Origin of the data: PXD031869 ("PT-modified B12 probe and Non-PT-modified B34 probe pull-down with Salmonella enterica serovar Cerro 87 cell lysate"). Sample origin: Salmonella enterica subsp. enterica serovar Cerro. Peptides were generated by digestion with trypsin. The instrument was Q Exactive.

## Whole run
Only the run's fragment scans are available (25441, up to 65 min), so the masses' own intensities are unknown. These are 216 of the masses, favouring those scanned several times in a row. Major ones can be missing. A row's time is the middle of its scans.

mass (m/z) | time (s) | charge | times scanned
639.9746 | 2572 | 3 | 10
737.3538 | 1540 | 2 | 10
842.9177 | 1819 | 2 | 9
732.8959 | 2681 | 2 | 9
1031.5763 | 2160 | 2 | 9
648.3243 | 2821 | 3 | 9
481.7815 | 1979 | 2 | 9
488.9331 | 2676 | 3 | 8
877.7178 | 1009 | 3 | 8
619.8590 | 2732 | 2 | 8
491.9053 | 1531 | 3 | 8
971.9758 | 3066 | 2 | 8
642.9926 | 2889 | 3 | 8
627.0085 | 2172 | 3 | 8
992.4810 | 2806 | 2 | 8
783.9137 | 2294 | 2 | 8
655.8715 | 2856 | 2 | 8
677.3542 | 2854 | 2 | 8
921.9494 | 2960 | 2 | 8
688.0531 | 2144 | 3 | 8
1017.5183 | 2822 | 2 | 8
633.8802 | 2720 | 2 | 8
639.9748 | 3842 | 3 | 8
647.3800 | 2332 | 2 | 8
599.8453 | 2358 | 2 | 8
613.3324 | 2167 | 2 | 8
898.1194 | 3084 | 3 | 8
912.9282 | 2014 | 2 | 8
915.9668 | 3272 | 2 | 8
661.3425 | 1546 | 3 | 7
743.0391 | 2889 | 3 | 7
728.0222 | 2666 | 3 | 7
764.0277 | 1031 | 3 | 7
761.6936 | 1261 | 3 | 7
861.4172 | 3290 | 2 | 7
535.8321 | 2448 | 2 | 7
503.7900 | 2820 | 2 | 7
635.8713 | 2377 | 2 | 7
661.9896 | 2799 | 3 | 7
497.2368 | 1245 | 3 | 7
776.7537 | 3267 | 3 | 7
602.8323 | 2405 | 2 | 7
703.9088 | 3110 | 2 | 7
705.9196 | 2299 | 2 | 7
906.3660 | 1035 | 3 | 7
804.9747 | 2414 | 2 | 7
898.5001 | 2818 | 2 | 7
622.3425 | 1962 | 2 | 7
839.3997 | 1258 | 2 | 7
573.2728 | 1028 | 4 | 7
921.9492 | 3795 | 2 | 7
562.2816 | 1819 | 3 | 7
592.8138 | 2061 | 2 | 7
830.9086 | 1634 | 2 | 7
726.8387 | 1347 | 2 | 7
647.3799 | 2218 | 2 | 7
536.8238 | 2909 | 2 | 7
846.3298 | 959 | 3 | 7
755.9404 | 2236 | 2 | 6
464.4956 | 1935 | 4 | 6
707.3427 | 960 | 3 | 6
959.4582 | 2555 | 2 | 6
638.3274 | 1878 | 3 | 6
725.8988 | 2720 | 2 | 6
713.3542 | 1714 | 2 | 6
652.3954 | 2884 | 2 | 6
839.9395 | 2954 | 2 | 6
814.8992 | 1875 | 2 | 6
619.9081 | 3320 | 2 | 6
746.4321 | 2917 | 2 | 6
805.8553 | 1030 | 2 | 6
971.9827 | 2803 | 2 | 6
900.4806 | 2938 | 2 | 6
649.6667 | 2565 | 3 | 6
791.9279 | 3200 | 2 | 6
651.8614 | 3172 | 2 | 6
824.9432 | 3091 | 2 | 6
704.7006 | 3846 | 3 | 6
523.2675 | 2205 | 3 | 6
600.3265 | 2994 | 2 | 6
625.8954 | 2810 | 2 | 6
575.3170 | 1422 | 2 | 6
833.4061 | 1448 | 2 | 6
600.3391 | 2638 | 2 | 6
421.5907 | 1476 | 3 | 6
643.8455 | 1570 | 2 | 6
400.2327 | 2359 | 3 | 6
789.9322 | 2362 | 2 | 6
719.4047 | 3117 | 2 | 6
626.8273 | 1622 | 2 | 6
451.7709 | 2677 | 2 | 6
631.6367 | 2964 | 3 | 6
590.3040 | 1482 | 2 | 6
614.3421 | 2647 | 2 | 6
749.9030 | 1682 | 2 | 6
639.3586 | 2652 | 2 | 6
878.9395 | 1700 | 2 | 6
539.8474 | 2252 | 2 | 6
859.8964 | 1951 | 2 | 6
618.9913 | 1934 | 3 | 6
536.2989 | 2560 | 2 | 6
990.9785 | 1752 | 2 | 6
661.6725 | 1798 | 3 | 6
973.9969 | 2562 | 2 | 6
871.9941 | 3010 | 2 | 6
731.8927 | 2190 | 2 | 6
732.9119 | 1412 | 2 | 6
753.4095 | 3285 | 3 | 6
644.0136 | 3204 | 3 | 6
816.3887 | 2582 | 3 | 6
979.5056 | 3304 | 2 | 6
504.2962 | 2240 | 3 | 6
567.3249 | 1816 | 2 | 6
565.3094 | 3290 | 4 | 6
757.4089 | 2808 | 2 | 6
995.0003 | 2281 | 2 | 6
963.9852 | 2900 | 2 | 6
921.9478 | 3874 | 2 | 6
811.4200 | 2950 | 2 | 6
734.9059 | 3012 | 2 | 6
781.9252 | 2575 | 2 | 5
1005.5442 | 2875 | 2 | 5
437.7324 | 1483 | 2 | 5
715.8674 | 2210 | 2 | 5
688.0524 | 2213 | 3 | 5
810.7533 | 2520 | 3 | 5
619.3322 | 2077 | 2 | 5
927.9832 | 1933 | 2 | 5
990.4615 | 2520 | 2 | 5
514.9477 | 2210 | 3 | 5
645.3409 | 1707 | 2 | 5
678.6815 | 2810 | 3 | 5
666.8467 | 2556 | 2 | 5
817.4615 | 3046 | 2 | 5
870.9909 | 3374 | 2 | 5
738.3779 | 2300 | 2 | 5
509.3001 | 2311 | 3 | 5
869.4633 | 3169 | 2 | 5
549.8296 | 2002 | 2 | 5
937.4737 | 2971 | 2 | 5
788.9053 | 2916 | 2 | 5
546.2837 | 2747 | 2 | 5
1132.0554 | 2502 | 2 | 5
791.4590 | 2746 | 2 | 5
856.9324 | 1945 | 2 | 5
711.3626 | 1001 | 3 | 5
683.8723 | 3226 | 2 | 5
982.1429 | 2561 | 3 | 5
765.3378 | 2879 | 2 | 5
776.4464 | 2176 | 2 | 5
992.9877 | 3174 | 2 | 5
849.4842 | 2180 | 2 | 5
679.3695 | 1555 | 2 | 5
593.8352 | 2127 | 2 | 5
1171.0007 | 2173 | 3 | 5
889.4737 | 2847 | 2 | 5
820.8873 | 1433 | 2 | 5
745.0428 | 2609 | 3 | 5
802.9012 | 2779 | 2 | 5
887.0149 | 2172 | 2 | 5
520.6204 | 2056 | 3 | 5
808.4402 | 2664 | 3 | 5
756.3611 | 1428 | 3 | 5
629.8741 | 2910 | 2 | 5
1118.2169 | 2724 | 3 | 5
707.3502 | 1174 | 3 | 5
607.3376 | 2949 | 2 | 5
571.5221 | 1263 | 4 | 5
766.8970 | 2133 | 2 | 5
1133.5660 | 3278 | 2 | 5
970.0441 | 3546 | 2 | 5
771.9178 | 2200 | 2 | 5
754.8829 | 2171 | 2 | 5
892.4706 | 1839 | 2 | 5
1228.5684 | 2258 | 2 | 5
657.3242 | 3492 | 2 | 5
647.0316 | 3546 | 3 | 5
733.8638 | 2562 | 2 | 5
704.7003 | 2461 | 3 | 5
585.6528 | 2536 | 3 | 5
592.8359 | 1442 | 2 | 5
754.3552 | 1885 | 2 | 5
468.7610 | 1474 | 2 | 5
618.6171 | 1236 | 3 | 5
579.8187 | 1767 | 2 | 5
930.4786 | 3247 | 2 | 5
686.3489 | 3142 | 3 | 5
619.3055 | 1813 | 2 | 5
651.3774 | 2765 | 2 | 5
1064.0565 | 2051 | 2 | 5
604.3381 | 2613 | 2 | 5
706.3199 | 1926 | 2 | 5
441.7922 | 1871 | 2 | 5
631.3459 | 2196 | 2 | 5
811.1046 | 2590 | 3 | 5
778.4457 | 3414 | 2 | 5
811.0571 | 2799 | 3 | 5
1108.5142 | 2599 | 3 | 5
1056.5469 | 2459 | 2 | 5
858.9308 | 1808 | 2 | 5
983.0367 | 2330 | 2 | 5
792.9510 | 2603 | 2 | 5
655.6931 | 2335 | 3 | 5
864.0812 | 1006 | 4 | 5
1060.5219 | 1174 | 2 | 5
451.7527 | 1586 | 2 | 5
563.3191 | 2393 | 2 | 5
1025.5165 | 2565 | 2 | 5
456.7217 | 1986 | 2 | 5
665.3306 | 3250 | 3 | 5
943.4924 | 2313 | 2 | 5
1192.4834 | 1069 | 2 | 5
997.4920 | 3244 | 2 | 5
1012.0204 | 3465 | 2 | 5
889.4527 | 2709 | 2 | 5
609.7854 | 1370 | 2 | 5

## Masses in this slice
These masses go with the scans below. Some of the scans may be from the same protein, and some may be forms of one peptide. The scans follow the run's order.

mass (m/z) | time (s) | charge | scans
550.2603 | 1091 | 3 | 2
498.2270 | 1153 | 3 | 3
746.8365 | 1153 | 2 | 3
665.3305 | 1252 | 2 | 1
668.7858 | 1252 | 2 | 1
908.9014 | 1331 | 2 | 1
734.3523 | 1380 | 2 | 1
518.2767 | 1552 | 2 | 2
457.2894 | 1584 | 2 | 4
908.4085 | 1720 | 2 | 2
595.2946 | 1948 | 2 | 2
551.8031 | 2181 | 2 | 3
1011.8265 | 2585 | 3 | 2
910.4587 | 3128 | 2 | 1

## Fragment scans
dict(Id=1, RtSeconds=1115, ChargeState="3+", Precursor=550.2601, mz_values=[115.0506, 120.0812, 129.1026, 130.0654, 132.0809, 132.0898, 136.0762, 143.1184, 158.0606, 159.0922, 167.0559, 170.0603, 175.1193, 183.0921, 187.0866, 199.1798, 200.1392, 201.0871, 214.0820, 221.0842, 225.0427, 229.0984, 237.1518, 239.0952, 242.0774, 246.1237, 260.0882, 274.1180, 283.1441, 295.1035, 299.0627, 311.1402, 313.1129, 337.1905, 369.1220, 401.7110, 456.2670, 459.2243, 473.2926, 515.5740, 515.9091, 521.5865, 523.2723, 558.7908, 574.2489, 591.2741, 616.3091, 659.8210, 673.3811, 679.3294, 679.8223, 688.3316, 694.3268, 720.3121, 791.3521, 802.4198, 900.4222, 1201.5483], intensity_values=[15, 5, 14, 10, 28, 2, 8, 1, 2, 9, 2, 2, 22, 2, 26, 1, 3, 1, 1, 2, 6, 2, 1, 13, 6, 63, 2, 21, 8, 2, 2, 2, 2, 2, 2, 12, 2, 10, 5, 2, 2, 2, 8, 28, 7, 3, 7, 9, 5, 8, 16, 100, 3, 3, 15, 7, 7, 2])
Matched peaks: {"y1 +R": 175.12, "y4 +AAR": 473.29, "y4^2": 237.15, "y6 +AE": 673.38, "y6^2": 337.19, "y7 +E": 802.42, "y7^2": 401.71, "y8^2 +D": 459.22, "y9^2 +K": 523.27, "y10^2 +A": 558.79, "y11^2 +D": 616.31, "y12^2 +S": 659.82, "y13^2 +G": 688.33, "b2 +SW": 274.12, "y4-NH3": 456.27, "y8-NH3": 900.42, "y13-H2O^2": 679.33, "y13-NH3^2": 679.82, "a2": 246.12, "int(AK)": 200.14, "int(EA)": 201.09, "int(GSD-H2O)": 242.08, "int(GSD)": 260.09, "immonium W": 159.09}
Suggested sequence: SWGSDAKDEAEAARR (confident, 99%)

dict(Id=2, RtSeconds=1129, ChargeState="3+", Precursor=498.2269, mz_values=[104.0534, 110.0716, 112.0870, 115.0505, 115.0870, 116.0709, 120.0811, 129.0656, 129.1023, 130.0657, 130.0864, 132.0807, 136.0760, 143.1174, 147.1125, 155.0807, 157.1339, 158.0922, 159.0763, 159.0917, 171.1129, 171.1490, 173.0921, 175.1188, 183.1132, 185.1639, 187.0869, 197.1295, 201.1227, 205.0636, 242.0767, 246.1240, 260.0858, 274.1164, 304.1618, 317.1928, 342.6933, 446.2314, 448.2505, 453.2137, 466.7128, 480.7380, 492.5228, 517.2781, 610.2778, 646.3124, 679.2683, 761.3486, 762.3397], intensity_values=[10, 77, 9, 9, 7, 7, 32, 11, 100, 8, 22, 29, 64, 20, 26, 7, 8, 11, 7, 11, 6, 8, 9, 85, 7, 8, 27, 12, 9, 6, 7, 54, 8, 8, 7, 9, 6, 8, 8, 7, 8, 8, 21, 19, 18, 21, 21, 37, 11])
Relative to scan 1, this peptide measures about 156.10 Da lighter. Recurring here: scan 1's b2 and y1. Moved by the same mass, divided by the ion's charge: scan 1's y4 to 317.19 (y3 here), y6 to 517.28 (y5 here), y7 to 646.31 (y6 here), y10^2 to 480.74 (y9^2 here), y13^2 to 610.28 (y12^2 here).
Matched peaks: {"y1 +R": 175.12, "y3 +AA": 317.19, "y4 +E": 446.23, "y5 +A": 517.28, "y6 +E": 646.31, "y7 +D": 761.35, "y9^2 +AK": 480.74, "y12^2 +GSD": 610.28, "b2 +SW": 274.12, "y1-NH3": 158.09, "a2": 246.12, "int(GSD-H2O)": 242.08, "int(GSD)": 260.09, "immonium R-NH3": 112.09, "immonium W": 159.09}
Suggested sequence: SWGSDAKDEAEAAR (confident, 99%)

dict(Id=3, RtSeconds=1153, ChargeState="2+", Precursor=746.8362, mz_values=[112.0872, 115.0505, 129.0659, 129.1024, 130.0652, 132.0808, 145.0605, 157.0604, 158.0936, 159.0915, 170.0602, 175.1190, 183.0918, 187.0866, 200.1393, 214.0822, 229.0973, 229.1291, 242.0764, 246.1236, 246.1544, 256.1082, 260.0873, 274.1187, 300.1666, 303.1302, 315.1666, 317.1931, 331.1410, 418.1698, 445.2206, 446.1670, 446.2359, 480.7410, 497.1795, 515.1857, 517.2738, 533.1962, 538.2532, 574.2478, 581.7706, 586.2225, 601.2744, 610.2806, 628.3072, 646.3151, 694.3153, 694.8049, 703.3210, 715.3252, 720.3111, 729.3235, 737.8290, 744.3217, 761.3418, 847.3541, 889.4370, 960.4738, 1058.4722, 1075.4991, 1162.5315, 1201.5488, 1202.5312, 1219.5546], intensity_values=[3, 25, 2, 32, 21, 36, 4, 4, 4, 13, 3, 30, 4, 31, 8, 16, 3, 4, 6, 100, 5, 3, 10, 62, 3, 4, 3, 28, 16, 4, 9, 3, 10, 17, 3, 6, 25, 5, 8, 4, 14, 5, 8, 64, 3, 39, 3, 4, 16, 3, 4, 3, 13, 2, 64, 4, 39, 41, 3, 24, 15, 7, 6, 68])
Same neutral mass as scan 2, in a different charge state and at about the same time. Recurring here: scan 2's y1, y3, y4, y5, y6, y7, y9^2 and y12^2.
Matched peaks: {"y1 +R": 175.12, "y2 +A": 246.15, "y3 +A": 317.19, "y4 +E": 446.24, "y5 +A": 517.27, "y6 +E": 646.32, "y7 +D": 761.34, "y8 +K": 889.44, "y8^2": 445.22, "y9 +A": 960.47, "y9^2": 480.74, "y10 +D": 1075.50, "y10^2": 538.25, "y11 +S": 1162.53, "y11^2": 581.77, "y12 +G": 1219.55, "y12^2": 610.28, "y13^2 +W": 703.32, "b2 +SW": 274.12, "b3 +G": 331.14, "b4 +S": 418.17, "b5 +D": 533.20, "b8 +AKD": 847.35, "y1-NH3": 158.09, "y2-NH3": 229.13, "y3-NH3": 300.17, "y6-H2O": 628.31, "y7-NH3": 744.32, "y10-NH3": 1058.47, "y12-H2O": 1201.55, "y12-NH3": 1202.53, "y12-H2O^2": 601.27, "y13-H2O^2": 694.32, "y13-NH3^2": 694.80, "b2-H2O": 256.11, "b5-H2O": 515.19, "b6-H2O": 586.22, "a2": 246.12, "prec-H2O^2": 737.83, "int(GS)": 145.06, "int(AK)": 200.14, "int(GSD-H2O)": 242.08, "int(GSD)": 260.09, "int(DAK)": 315.17, "int(WGSD)": 446.17, "immonium R-NH3": 112.09, "immonium W": 159.09}
Suggested sequence: SWGSDAKDEAEAAR (confident, 99%)

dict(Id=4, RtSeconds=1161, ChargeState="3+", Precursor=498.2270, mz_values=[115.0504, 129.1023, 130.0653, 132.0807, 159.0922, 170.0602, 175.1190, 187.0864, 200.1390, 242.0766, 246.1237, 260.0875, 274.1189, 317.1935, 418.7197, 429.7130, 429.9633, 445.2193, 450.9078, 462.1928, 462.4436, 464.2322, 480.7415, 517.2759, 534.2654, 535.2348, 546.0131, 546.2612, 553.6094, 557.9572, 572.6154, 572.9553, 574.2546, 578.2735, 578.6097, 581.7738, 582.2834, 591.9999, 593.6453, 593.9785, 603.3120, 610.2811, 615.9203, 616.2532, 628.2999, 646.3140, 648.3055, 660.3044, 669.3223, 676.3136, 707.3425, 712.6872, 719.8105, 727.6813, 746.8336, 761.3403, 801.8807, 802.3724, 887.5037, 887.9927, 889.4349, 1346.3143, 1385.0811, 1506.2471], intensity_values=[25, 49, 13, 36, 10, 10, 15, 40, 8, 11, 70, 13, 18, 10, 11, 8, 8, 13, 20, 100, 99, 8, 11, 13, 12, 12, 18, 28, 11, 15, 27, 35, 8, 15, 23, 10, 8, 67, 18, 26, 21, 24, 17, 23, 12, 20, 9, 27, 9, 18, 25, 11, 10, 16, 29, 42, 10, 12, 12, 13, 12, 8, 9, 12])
Same precursor as scan 2. Shared peaks include that scan's b2, y1, y3, y5, y6, y7, y9^2 and y12^2.
Matched peaks: {"y1 +R": 175.12, "y3 +AA": 317.19, "y5 +AE": 517.28, "y6 +E": 646.31, "y7 +D": 761.34, "y8 +K": 889.43, "y8^2": 445.22, "y9^2 +A": 480.74, "y11^2 +SD": 581.77, "y12^2 +G": 610.28, "b2 +SW": 274.12, "y6-H2O": 628.30, "a2": 246.12, "prec^2": 746.83, "int(GSD-H2O)": 242.08, "int(GSD)": 260.09, "immonium W": 159.09}
Suggested sequence: SWGSDAKDEAEAAR (confident, 99%)

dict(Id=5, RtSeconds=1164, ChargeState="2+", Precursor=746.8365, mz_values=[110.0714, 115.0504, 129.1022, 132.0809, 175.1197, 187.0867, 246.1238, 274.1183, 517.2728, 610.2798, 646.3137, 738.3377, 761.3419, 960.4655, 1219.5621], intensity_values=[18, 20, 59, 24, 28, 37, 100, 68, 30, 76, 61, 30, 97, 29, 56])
Same neutral mass as scan 2, at another charge. Recurring here: scan 2's b2, y1, y5, y6, y7 and y12^2.
Matched peaks: {"y1 +R": 175.12, "y5": 517.27, "y6 +E": 646.31, "y7 +D": 761.34, "y9 +AK": 960.47, "y12 +GSD": 1219.56, "y12^2": 610.28, "b2 +SW": 274.12, "a2": 246.12}
Suggested sequence: SWGSDAKDEAEAAR (fairly confident, 90%)

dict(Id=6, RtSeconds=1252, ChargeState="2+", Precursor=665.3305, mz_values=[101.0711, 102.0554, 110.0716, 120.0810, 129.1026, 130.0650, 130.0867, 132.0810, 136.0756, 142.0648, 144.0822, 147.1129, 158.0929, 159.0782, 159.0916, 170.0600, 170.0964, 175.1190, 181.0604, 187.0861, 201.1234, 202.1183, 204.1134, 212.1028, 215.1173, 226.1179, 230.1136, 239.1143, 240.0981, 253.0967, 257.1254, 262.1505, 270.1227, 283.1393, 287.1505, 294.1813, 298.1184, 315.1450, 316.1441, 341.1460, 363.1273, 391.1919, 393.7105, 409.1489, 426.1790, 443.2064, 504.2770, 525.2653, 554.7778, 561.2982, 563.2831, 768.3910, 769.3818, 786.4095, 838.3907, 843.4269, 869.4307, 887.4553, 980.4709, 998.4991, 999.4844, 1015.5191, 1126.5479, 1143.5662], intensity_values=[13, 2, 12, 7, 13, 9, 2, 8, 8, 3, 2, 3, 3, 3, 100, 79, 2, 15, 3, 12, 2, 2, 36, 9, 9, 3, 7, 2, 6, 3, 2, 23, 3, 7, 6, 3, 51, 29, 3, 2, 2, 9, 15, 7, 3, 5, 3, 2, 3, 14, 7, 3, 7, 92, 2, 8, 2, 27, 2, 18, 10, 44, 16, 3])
Matched peaks: {"y1 +R": 175.12, "y2 +S": 262.15, "y3 +E": 391.19, "y4 +L": 504.28, "y5 +G": 561.30, "y7 +PQ": 786.41, "y7^2": 393.71, "y8 +T": 887.46, "y9 +Q": 1015.52, "y10 +Q": 1143.57, "b2 +WQ": 315.15, "b3 +Q": 443.21, "y1-NH3": 158.09, "y7-H2O": 768.39, "y7-NH3": 769.38, "y9-NH3": 998.50, "y10-NH3": 1126.55, "y10-H2O^2": 563.28, "b2-NH3": 298.12, "b3-NH3": 426.18, "a2": 287.15, "int(QT-CO)": 202.12, "int(QT-H2O)": 212.10, "int(PQ)": 226.12, "int(QT)": 230.11, "int(QQ)": 257.13, "int(PQG)": 283.14, "int(PQGLE)": 525.27, "immonium Q": 101.07, "immonium E": 102.06, "immonium W": 159.09}
Suggested sequence: WQQTPQGLESR (confident, 99%)

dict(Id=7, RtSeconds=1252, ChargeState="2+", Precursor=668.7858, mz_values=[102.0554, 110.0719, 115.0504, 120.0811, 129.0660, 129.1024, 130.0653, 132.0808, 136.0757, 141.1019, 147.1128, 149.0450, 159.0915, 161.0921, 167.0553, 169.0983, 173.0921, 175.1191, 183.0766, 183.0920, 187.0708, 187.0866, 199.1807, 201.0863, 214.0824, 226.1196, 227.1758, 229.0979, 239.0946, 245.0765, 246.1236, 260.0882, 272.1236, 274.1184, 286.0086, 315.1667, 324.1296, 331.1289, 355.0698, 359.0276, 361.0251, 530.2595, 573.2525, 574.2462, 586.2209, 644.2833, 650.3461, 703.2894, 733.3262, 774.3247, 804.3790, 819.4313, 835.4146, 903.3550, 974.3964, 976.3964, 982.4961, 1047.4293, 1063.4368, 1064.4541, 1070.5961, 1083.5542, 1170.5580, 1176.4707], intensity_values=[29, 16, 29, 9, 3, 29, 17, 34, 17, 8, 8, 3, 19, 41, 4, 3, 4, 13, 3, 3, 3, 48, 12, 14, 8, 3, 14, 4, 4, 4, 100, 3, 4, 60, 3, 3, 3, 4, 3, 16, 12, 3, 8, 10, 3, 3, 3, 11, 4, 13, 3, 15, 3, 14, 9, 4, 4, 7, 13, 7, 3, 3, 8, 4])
Relative to scan 3, the neutral mass is about 156.10 Da lighter. Shared peaks include scan 3's b2. Moved by the same mass: scan 3's y3 to 161.09 (y2 here), y8 to 733.33 (y7 here), y9 to 804.38 (y8 here), y12 to 1063.44 (y11 here).
Matched peaks: {"y2 +AA": 161.09, "y7": 733.33, "y8 +A": 804.38, "y11 +GSD": 1063.44, "b2 +SW": 274.12, "b9": 976.40, "b10 +A": 1047.43, "b11 +E": 1176.47, "y3-H2O": 272.12, "b6-H2O": 586.22, "a2": 246.12, "int(GSD)": 260.09, "int(DAK)": 315.17, "immonium E": 102.06, "immonium W": 159.09}
Suggested sequence: SWGSDAKDEAEAA (confident, 99%)

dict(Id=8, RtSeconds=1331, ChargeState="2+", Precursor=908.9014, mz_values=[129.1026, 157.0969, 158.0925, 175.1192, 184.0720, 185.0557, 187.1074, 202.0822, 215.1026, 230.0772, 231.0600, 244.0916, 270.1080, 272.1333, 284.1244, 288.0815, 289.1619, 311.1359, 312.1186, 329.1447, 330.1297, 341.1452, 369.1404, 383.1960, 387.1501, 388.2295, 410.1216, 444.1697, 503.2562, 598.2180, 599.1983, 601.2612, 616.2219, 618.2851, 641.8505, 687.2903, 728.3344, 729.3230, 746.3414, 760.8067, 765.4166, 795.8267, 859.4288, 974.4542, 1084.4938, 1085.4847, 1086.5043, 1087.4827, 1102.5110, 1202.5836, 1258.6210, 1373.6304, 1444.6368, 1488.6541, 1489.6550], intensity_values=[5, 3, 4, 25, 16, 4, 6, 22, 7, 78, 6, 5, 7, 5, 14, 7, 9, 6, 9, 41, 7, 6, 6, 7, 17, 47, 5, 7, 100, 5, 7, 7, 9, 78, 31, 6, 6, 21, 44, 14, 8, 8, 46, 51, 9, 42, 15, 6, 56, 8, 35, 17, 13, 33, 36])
Matched peaks: {"y1 +R": 175.12, "y2 +N": 289.16, "y3 +V": 388.23, "y4 +D": 503.26, "y5 +N[Deamidated]": 618.29, "y6 +Q": 746.34, "y7 +I": 859.43, "y8 +D": 974.45, "y9 +Q": 1102.51, "y12 +DGV": 1373.63, "y13 +D": 1488.65, "b2 +ND": 230.08, "b3 +V": 329.14, "b4 +D": 444.17, "b6 +DG": 616.22, "y1-NH3": 158.09, "y2-NH3": 272.13, "y5-NH3": 601.26, "y6-H2O": 728.33, "y6-NH3": 729.32, "y9-H2O": 1084.49, "y9-NH3": 1085.48, "b3-H2O": 311.14, "b3-NH3": 312.12, "b6-NH3": 599.20, "a2": 202.08, "int(GV-CO)": 129.10, "int(GV)": 157.10, "int(DV-CO)": 187.11, "int(DV)": 215.10, "int(DD)": 231.06, "int(QD)": 244.09, "int(DDG)": 288.08, "int(DVD)": 330.13, "int(VDDG)": 387.15, "y13 isotope": 1489.66}
Suggested sequence: NDVDDGVQDIQN[Deamidated]DVNR (confident, 99%)

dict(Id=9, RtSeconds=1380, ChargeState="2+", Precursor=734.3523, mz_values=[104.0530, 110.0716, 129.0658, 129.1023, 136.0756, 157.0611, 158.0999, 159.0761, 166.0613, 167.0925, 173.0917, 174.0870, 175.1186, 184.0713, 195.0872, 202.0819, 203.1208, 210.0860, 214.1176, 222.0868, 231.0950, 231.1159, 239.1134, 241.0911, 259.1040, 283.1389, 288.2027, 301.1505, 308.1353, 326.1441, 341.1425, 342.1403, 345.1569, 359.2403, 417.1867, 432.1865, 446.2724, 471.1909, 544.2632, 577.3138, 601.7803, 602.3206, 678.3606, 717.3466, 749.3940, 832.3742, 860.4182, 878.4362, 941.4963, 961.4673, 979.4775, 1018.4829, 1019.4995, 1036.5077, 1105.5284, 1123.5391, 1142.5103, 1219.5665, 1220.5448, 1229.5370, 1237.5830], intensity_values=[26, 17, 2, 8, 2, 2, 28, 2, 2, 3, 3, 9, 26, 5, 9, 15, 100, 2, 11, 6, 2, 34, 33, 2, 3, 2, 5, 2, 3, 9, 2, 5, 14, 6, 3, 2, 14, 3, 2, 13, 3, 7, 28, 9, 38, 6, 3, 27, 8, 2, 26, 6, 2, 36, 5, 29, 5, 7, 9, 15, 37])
Matched peaks: {"y1 +R": 175.12, "y2 +I": 288.20, "y3 +A": 359.24, "y4 +S": 446.27, "y5 +M": 577.31, "y6 +T": 678.36, "y7 +A": 749.39, "y8 +E": 878.44, "y9 +T": 979.48, "y10 +G": 1036.51, "y11 +S": 1123.54, "y12 +N": 1237.58, "b2 +MV": 231.12, "b3 +N": 345.16, "b4 +S": 432.19, "y8-H2O": 860.42, "y9-H2O": 961.47, "y11-H2O": 1105.53, "y12-H2O": 1219.57, "y12-NH3": 1220.54, "a2": 203.12, "int(GT)": 159.08, "int(AT)": 173.09, "int(NS-CO)": 174.09, "int(NS-H2O)": 184.07, "int(NS)": 202.08, "int(VN)": 214.12, "int(TE)": 231.10, "int(NSG-H2O)": 241.09, "int(NSG)": 259.10, "int(VNS-H2O)": 283.14, "int(VNS)": 301.15, "immonium M": 104.05}
Suggested sequence: MVNSGTEATMSAIR (confident, 99%)

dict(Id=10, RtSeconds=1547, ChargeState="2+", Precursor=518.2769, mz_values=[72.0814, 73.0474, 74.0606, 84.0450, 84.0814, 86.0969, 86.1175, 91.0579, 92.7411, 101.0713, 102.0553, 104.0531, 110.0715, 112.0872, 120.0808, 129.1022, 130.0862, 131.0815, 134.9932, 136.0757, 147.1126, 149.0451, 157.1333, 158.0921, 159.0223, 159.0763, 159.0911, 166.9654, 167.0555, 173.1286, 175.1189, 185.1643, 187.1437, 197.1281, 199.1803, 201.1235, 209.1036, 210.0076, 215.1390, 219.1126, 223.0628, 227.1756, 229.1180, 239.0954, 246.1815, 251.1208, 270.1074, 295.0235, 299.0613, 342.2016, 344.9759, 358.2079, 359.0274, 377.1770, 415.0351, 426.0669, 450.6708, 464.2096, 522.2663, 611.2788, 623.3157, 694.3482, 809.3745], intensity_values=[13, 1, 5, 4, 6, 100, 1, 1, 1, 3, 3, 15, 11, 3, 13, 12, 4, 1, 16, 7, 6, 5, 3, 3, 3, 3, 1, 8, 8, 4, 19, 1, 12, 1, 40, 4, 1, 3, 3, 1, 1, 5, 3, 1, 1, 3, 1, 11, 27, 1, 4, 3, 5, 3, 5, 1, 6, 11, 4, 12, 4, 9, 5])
Matched peaks: {"y1 +R": 175.12, "y4 +FAE": 522.27, "y5 +T": 623.32, "y6 +A": 694.35, "y7 +D": 809.37, "b2 +LI": 227.18, "b3 +D": 342.20, "y1-NH3": 158.09, "a2": 199.18, "int(ID-CO)": 201.12, "int(FA)": 219.11, "int(ID)": 229.12, "immonium T": 74.06, "immonium E-H2O": 84.05, "immonium L/I": 86.10, "immonium E": 102.06, "immonium R-NH3": 112.09, "immonium F": 120.08}
Suggested sequence: LIDATFAER (confident, 99%)

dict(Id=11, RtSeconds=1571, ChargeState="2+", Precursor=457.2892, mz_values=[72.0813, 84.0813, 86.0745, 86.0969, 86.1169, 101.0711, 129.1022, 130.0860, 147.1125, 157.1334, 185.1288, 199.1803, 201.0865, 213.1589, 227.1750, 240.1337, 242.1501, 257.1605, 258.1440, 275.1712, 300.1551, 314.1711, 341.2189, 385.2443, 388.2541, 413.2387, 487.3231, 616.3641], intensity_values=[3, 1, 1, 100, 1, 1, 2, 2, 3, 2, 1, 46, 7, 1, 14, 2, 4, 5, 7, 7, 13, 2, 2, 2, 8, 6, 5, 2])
Matched peaks: {"y1 +K": 147.11, "y3 +AG": 275.17, "y4 +L": 388.25, "b2 +IL": 227.18, "b4 +EG": 413.24, "y1-H2O": 129.10, "y1-NH3": 130.09, "y3-H2O": 257.16, "y3-NH3": 258.14, "a2": 199.18, "a4": 385.24, "int(LA-CO)": 157.13, "int(LA)": 185.13, "int(LAG)": 242.15, "int(LEG)": 300.16, "immonium K-NH3": 84.08, "immonium L/I": 86.10}
Suggested sequence: ILEGLLAGK (leaning, 80%)

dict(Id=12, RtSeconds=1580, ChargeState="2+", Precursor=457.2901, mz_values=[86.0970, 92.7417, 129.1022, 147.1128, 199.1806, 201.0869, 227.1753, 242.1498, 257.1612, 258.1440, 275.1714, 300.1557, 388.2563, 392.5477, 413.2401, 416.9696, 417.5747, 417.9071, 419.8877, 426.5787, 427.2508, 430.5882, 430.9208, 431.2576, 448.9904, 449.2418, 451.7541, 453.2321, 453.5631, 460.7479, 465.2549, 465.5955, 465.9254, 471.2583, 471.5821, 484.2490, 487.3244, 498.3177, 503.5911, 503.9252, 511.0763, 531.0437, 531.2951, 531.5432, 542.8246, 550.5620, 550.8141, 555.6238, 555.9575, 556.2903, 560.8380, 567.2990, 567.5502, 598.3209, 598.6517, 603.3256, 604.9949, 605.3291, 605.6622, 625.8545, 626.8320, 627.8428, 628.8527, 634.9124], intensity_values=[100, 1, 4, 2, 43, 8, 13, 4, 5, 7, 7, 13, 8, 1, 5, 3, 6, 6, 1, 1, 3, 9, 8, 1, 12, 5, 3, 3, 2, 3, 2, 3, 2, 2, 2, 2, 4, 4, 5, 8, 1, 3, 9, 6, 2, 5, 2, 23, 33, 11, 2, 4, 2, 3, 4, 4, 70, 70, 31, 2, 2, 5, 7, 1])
Matched peaks: {"y1 +K": 147.11, "y3 +AG": 275.17, "y4 +L": 388.26, "b2 +IL": 227.18, "b4 +EG": 413.24, "y1-H2O": 129.10, "y3-H2O": 257.16, "y3-NH3": 258.14, "a2": 199.18, "int(LAG)": 242.15, "int(LEG)": 300.16, "immonium L/I": 86.10}
Suggested sequence: ILEGLLAGK (tentative, 55%)

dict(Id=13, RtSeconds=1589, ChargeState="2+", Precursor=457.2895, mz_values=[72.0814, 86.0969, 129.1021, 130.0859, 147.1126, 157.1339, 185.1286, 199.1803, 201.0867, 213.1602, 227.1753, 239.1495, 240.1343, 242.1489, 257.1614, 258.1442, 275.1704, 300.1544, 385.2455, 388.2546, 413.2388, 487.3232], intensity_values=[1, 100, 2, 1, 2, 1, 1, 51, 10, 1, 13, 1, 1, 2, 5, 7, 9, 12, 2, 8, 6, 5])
Matched peaks: {"y1 +K": 147.11, "y3 +AG": 275.17, "y4 +L": 388.25, "b2 +IL": 227.18, "b4 +EG": 413.24, "y1-H2O": 129.10, "y1-NH3": 130.09, "y3-H2O": 257.16, "y3-NH3": 258.14, "a2": 199.18, "a4": 385.25, "int(LA-CO)": 157.13, "int(LA)": 185.13, "int(LAG)": 242.15, "int(LEG)": 300.15, "immonium L/I": 86.10}
Suggested sequence: ILEGLLAGK (fairly confident, 85%)

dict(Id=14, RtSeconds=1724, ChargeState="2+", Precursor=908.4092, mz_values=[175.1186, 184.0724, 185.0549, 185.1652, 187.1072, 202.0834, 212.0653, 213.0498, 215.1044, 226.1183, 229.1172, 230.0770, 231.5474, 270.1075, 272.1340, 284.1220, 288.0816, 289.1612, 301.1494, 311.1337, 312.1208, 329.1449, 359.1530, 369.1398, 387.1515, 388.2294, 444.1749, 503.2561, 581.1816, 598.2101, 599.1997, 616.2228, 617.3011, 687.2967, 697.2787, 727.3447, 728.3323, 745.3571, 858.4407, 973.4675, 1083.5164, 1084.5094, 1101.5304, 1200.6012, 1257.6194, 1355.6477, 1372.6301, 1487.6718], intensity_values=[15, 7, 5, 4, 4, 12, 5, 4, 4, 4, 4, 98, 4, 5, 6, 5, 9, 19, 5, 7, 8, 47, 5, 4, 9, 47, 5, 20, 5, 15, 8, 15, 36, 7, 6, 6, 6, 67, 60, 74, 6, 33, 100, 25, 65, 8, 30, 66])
Against scan 8, this peptide measures about 0.98 Da lighter. The peaks in common include that scan's b2, b3, b4, b6, y1, y2, y3 and y4. Shifted by that mass: scan 8's y5 to 617.30, y6 to 745.36, y7 to 858.44, y8 to 973.47, y9 to 1101.53.
Matched peaks: {"y1 +R": 175.12, "y2 +N": 289.16, "y3 +V": 388.23, "y4 +D": 503.26, "y5 +N": 617.30, "y6 +Q": 745.36, "y7 +I": 858.44, "y8 +D": 973.47, "y9 +Q": 1101.53, "y10 +V": 1200.60, "y11 +G": 1257.62, "y13 +DD": 1487.67, "b2 +ND": 230.08, "b3 +V": 329.14, "b4 +D": 444.17, "b6 +DG": 616.22, "y2-NH3": 272.13, "y6-H2O": 727.34, "y6-NH3": 728.33, "y9-H2O": 1083.52, "y9-NH3": 1084.51, "b2-H2O": 212.07, "b2-NH3": 213.05, "b3-H2O": 311.13, "b3-NH3": 312.12, "b6-H2O": 598.21, "b7-H2O": 697.28, "a2": 202.08, "a3": 301.15, "int(DV-CO)": 187.11, "int(DV)": 215.10, "int(DI)": 229.12, "int(DDG)": 288.08, "int(VDDG)": 387.15}
Suggested sequence: NDVDDGVQDIQNDVNR (confident, 99%)

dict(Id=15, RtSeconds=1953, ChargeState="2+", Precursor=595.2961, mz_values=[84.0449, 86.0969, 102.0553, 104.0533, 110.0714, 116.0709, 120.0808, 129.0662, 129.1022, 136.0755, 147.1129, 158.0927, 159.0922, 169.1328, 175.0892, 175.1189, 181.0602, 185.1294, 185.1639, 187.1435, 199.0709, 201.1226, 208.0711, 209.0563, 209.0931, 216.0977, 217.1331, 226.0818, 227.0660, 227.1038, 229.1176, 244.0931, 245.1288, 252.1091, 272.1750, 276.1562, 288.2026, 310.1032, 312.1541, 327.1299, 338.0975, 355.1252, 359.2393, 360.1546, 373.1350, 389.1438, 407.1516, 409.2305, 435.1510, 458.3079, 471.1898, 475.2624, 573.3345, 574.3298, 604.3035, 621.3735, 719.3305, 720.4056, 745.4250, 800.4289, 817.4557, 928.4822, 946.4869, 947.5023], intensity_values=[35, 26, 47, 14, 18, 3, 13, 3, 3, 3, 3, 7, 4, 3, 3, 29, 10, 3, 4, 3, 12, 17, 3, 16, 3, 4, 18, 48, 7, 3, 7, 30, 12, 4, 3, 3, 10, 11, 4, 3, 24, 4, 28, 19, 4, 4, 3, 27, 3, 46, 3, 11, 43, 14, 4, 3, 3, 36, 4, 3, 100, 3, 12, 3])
Matched peaks: {"y1 +R": 175.12, "y2 +L": 288.20, "y3 +A": 359.24, "y4 +V": 458.31, "y5 +D": 573.33, "y6 +F": 720.41, "y7 +P": 817.46, "y7^2": 409.23, "b2 +EN": 244.09, "b3 +E": 373.14, "y1-NH3": 158.09, "y7-NH3": 800.43, "y8-H2O": 928.48, "b2-H2O": 226.08, "b2-NH3": 227.07, "b3-H2O": 355.13, "a1": 102.06, "a2": 216.10, "int(AL)": 185.13, "int(EP-H2O)": 209.09, "int(PF-CO)": 217.13, "int(EP)": 227.10, "int(PF)": 245.13, "int(PFD)": 360.15, "immonium E-H2O": 84.04, "immonium L/I": 86.10, "immonium F": 120.08}
Suggested sequence: ENEPFDVALR (confident, 99%)

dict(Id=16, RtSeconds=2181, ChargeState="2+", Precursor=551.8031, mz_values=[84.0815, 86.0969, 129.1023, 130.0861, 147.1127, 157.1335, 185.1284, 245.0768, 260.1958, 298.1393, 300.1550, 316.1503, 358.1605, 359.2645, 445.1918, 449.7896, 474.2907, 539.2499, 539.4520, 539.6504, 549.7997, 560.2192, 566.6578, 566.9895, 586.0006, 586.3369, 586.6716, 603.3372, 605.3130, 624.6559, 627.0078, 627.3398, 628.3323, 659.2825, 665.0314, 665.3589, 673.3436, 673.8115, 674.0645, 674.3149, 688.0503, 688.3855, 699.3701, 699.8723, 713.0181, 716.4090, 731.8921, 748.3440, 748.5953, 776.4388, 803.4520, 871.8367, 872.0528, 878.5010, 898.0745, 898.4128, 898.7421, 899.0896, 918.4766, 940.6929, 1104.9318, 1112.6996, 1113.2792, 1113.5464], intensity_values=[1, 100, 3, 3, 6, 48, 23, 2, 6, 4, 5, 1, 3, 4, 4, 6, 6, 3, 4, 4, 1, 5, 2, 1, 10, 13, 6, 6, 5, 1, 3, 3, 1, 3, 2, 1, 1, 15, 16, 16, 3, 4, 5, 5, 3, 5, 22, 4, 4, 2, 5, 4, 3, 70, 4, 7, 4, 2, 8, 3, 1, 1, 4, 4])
Matched peaks: {"y1 +K": 147.11, "y2 +L": 260.20, "y3 +V": 359.26, "y4 +D": 474.29, "y5 +E": 603.34, "y7 +SL": 803.45, "y8 +D": 918.48, "b2 +LA": 185.13, "b3 +D": 300.16, "y1-H2O": 129.10, "y1-NH3": 130.09, "a2": 157.13, "int(ED)": 245.08, "int(DSL-H2O)": 298.14, "int(DSL)": 316.15, "int(LED)": 358.16, "int(DSLE)": 445.19, "immonium K-NH3": 84.08, "immonium L/I": 86.10}
Suggested sequence: LADSLEDVLK (confident, 99%)

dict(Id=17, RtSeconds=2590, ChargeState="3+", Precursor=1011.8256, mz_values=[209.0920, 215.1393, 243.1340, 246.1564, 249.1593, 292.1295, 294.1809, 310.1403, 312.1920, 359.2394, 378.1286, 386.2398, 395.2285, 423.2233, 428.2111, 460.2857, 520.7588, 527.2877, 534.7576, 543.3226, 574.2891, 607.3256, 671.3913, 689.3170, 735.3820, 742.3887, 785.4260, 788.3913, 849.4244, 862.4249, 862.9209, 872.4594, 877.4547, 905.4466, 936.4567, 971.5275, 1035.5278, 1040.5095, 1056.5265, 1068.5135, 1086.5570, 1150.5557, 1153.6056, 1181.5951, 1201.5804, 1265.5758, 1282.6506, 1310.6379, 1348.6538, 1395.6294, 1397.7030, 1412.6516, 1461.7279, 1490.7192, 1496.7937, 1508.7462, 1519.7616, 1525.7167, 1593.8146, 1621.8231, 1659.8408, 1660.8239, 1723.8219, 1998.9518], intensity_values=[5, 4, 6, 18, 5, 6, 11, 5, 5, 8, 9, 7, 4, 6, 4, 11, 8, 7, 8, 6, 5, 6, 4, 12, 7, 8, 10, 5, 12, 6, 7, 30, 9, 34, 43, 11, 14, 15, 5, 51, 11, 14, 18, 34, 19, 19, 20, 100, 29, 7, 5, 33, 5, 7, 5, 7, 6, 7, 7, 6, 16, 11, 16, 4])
Matched peaks: none
Suggested sequence: no confident match

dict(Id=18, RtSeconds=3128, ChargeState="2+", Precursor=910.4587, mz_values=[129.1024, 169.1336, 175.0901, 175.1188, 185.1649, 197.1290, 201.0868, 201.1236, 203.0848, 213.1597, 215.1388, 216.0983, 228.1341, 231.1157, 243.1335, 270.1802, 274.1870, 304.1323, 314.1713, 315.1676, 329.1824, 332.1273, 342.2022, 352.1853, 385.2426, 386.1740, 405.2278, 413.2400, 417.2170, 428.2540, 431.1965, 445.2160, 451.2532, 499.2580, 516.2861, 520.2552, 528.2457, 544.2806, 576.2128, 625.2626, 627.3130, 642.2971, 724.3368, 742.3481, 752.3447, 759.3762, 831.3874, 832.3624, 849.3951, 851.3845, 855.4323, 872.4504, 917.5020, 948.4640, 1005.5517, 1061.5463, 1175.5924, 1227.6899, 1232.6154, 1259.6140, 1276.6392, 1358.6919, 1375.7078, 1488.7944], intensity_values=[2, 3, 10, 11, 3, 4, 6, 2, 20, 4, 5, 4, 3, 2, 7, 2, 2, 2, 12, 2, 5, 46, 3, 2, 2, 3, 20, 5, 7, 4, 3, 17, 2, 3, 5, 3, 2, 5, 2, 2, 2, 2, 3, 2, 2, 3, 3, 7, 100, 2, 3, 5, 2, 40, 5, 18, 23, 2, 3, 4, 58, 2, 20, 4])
Matched peaks: {"y1 +R": 175.12, "y2 +V": 274.19, "y3 +M": 405.23, "y4 +D": 520.26, "y6 +TM": 752.34, "y7 +P": 849.40, "y8 +V": 948.46, "y9 +L": 1061.55, "y10 +N": 1175.59, "y11 +T": 1276.64, "y12 +V": 1375.71, "y13 +L": 1488.79, "b2 +MA": 203.08, "b3 +E": 332.13, "b4 +L": 445.22, "b5 +V": 544.28, "b7 +TN": 759.38, "b8 +L": 872.45, "y7-H2O": 831.39, "y7-NH3": 832.36, "y11-NH3": 1259.61, "y12-NH3": 1358.69, "b6-H2O": 627.31, "b7-NH3": 742.35, "b8-NH3": 855.43, "a2": 175.09, "a3": 304.13, "a4": 417.22, "a5": 516.29, "int(VP-CO)": 169.13, "int(LV-CO)": 185.16, "int(VP)": 197.13, "int(AE)": 201.09, "int(VT)": 201.12, "int(LV)": 213.16, "int(EL-CO)": 215.14, "int(TN)": 216.10, "int(NL)": 228.13, "int(MV)": 231.12, "int(EL)": 243.13, "int(AEL)": 314.17, "int(VTN)": 315.17, "int(TNL)": 329.18, "int(ELV)": 342.20, "int(AELV)": 413.24, "int(LVTN)": 428.25, "int(PTMDM)": 576.21}
Suggested sequence: MAELVTNLVPTMDMVR (confident, 99%)

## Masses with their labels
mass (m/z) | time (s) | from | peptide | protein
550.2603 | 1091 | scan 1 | SWGSDAKDEAEAARR | DUF883 domain-containing protein (A0A2T9Q6I2)
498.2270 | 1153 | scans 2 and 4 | SWGSDAKDEAEAAR | DUF883 domain-containing protein (A0A2T9Q6I2)
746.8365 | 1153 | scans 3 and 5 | SWGSDAKDEAEAAR | DUF883 domain-containing protein (A0A2T9Q6I2)
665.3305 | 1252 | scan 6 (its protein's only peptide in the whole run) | WQQTPQGLESR | ubiU (rests on one peptide)
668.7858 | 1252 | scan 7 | SWGSDAKDEAEAA | DUF883 domain-containing protein (A0A2T9Q6I2)
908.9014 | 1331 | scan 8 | NDVDDGVQDIQN[Deamidated]DVNR | DUF883 domain-containing protein (A0A2T9Q6I2)
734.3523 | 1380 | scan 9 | MVNSGTEATMSAIR | hemL
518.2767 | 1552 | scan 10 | LIDATFAER | -
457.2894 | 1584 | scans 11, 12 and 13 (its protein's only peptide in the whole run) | ILEGLLAGK | HTH luxR-type domain-containing protein (A0A5U3F0Z8) (rests on one peptide)
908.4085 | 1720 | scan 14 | NDVDDGVQDIQNDVNR | DUF883 domain-containing protein (A0A2T9Q6I2)
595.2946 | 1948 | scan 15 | ENEPFDVALR | -
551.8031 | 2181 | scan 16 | LADSLEDVLK | DUF883 domain-containing protein (A0A2T9Q6I2)
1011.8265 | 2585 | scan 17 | not assigned | -
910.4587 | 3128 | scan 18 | MAELVTNLVPTMDMVR | hemL

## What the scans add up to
- Scans 1, 2, 3, 4, 5, 7, 8, 14 and 16: 5 peptides of DUF883 domain-containing protein (A6E75_10540, A0A2T9Q6I2). These scans cover residues 8-48 of its 108 residues.
- Scans 9 and 18: 2 peptides of Glutamate-1-semialdehyde 2,1-aminomutase (hemL, P0CL07). These scans cover residues 95-124 of its 426 residues.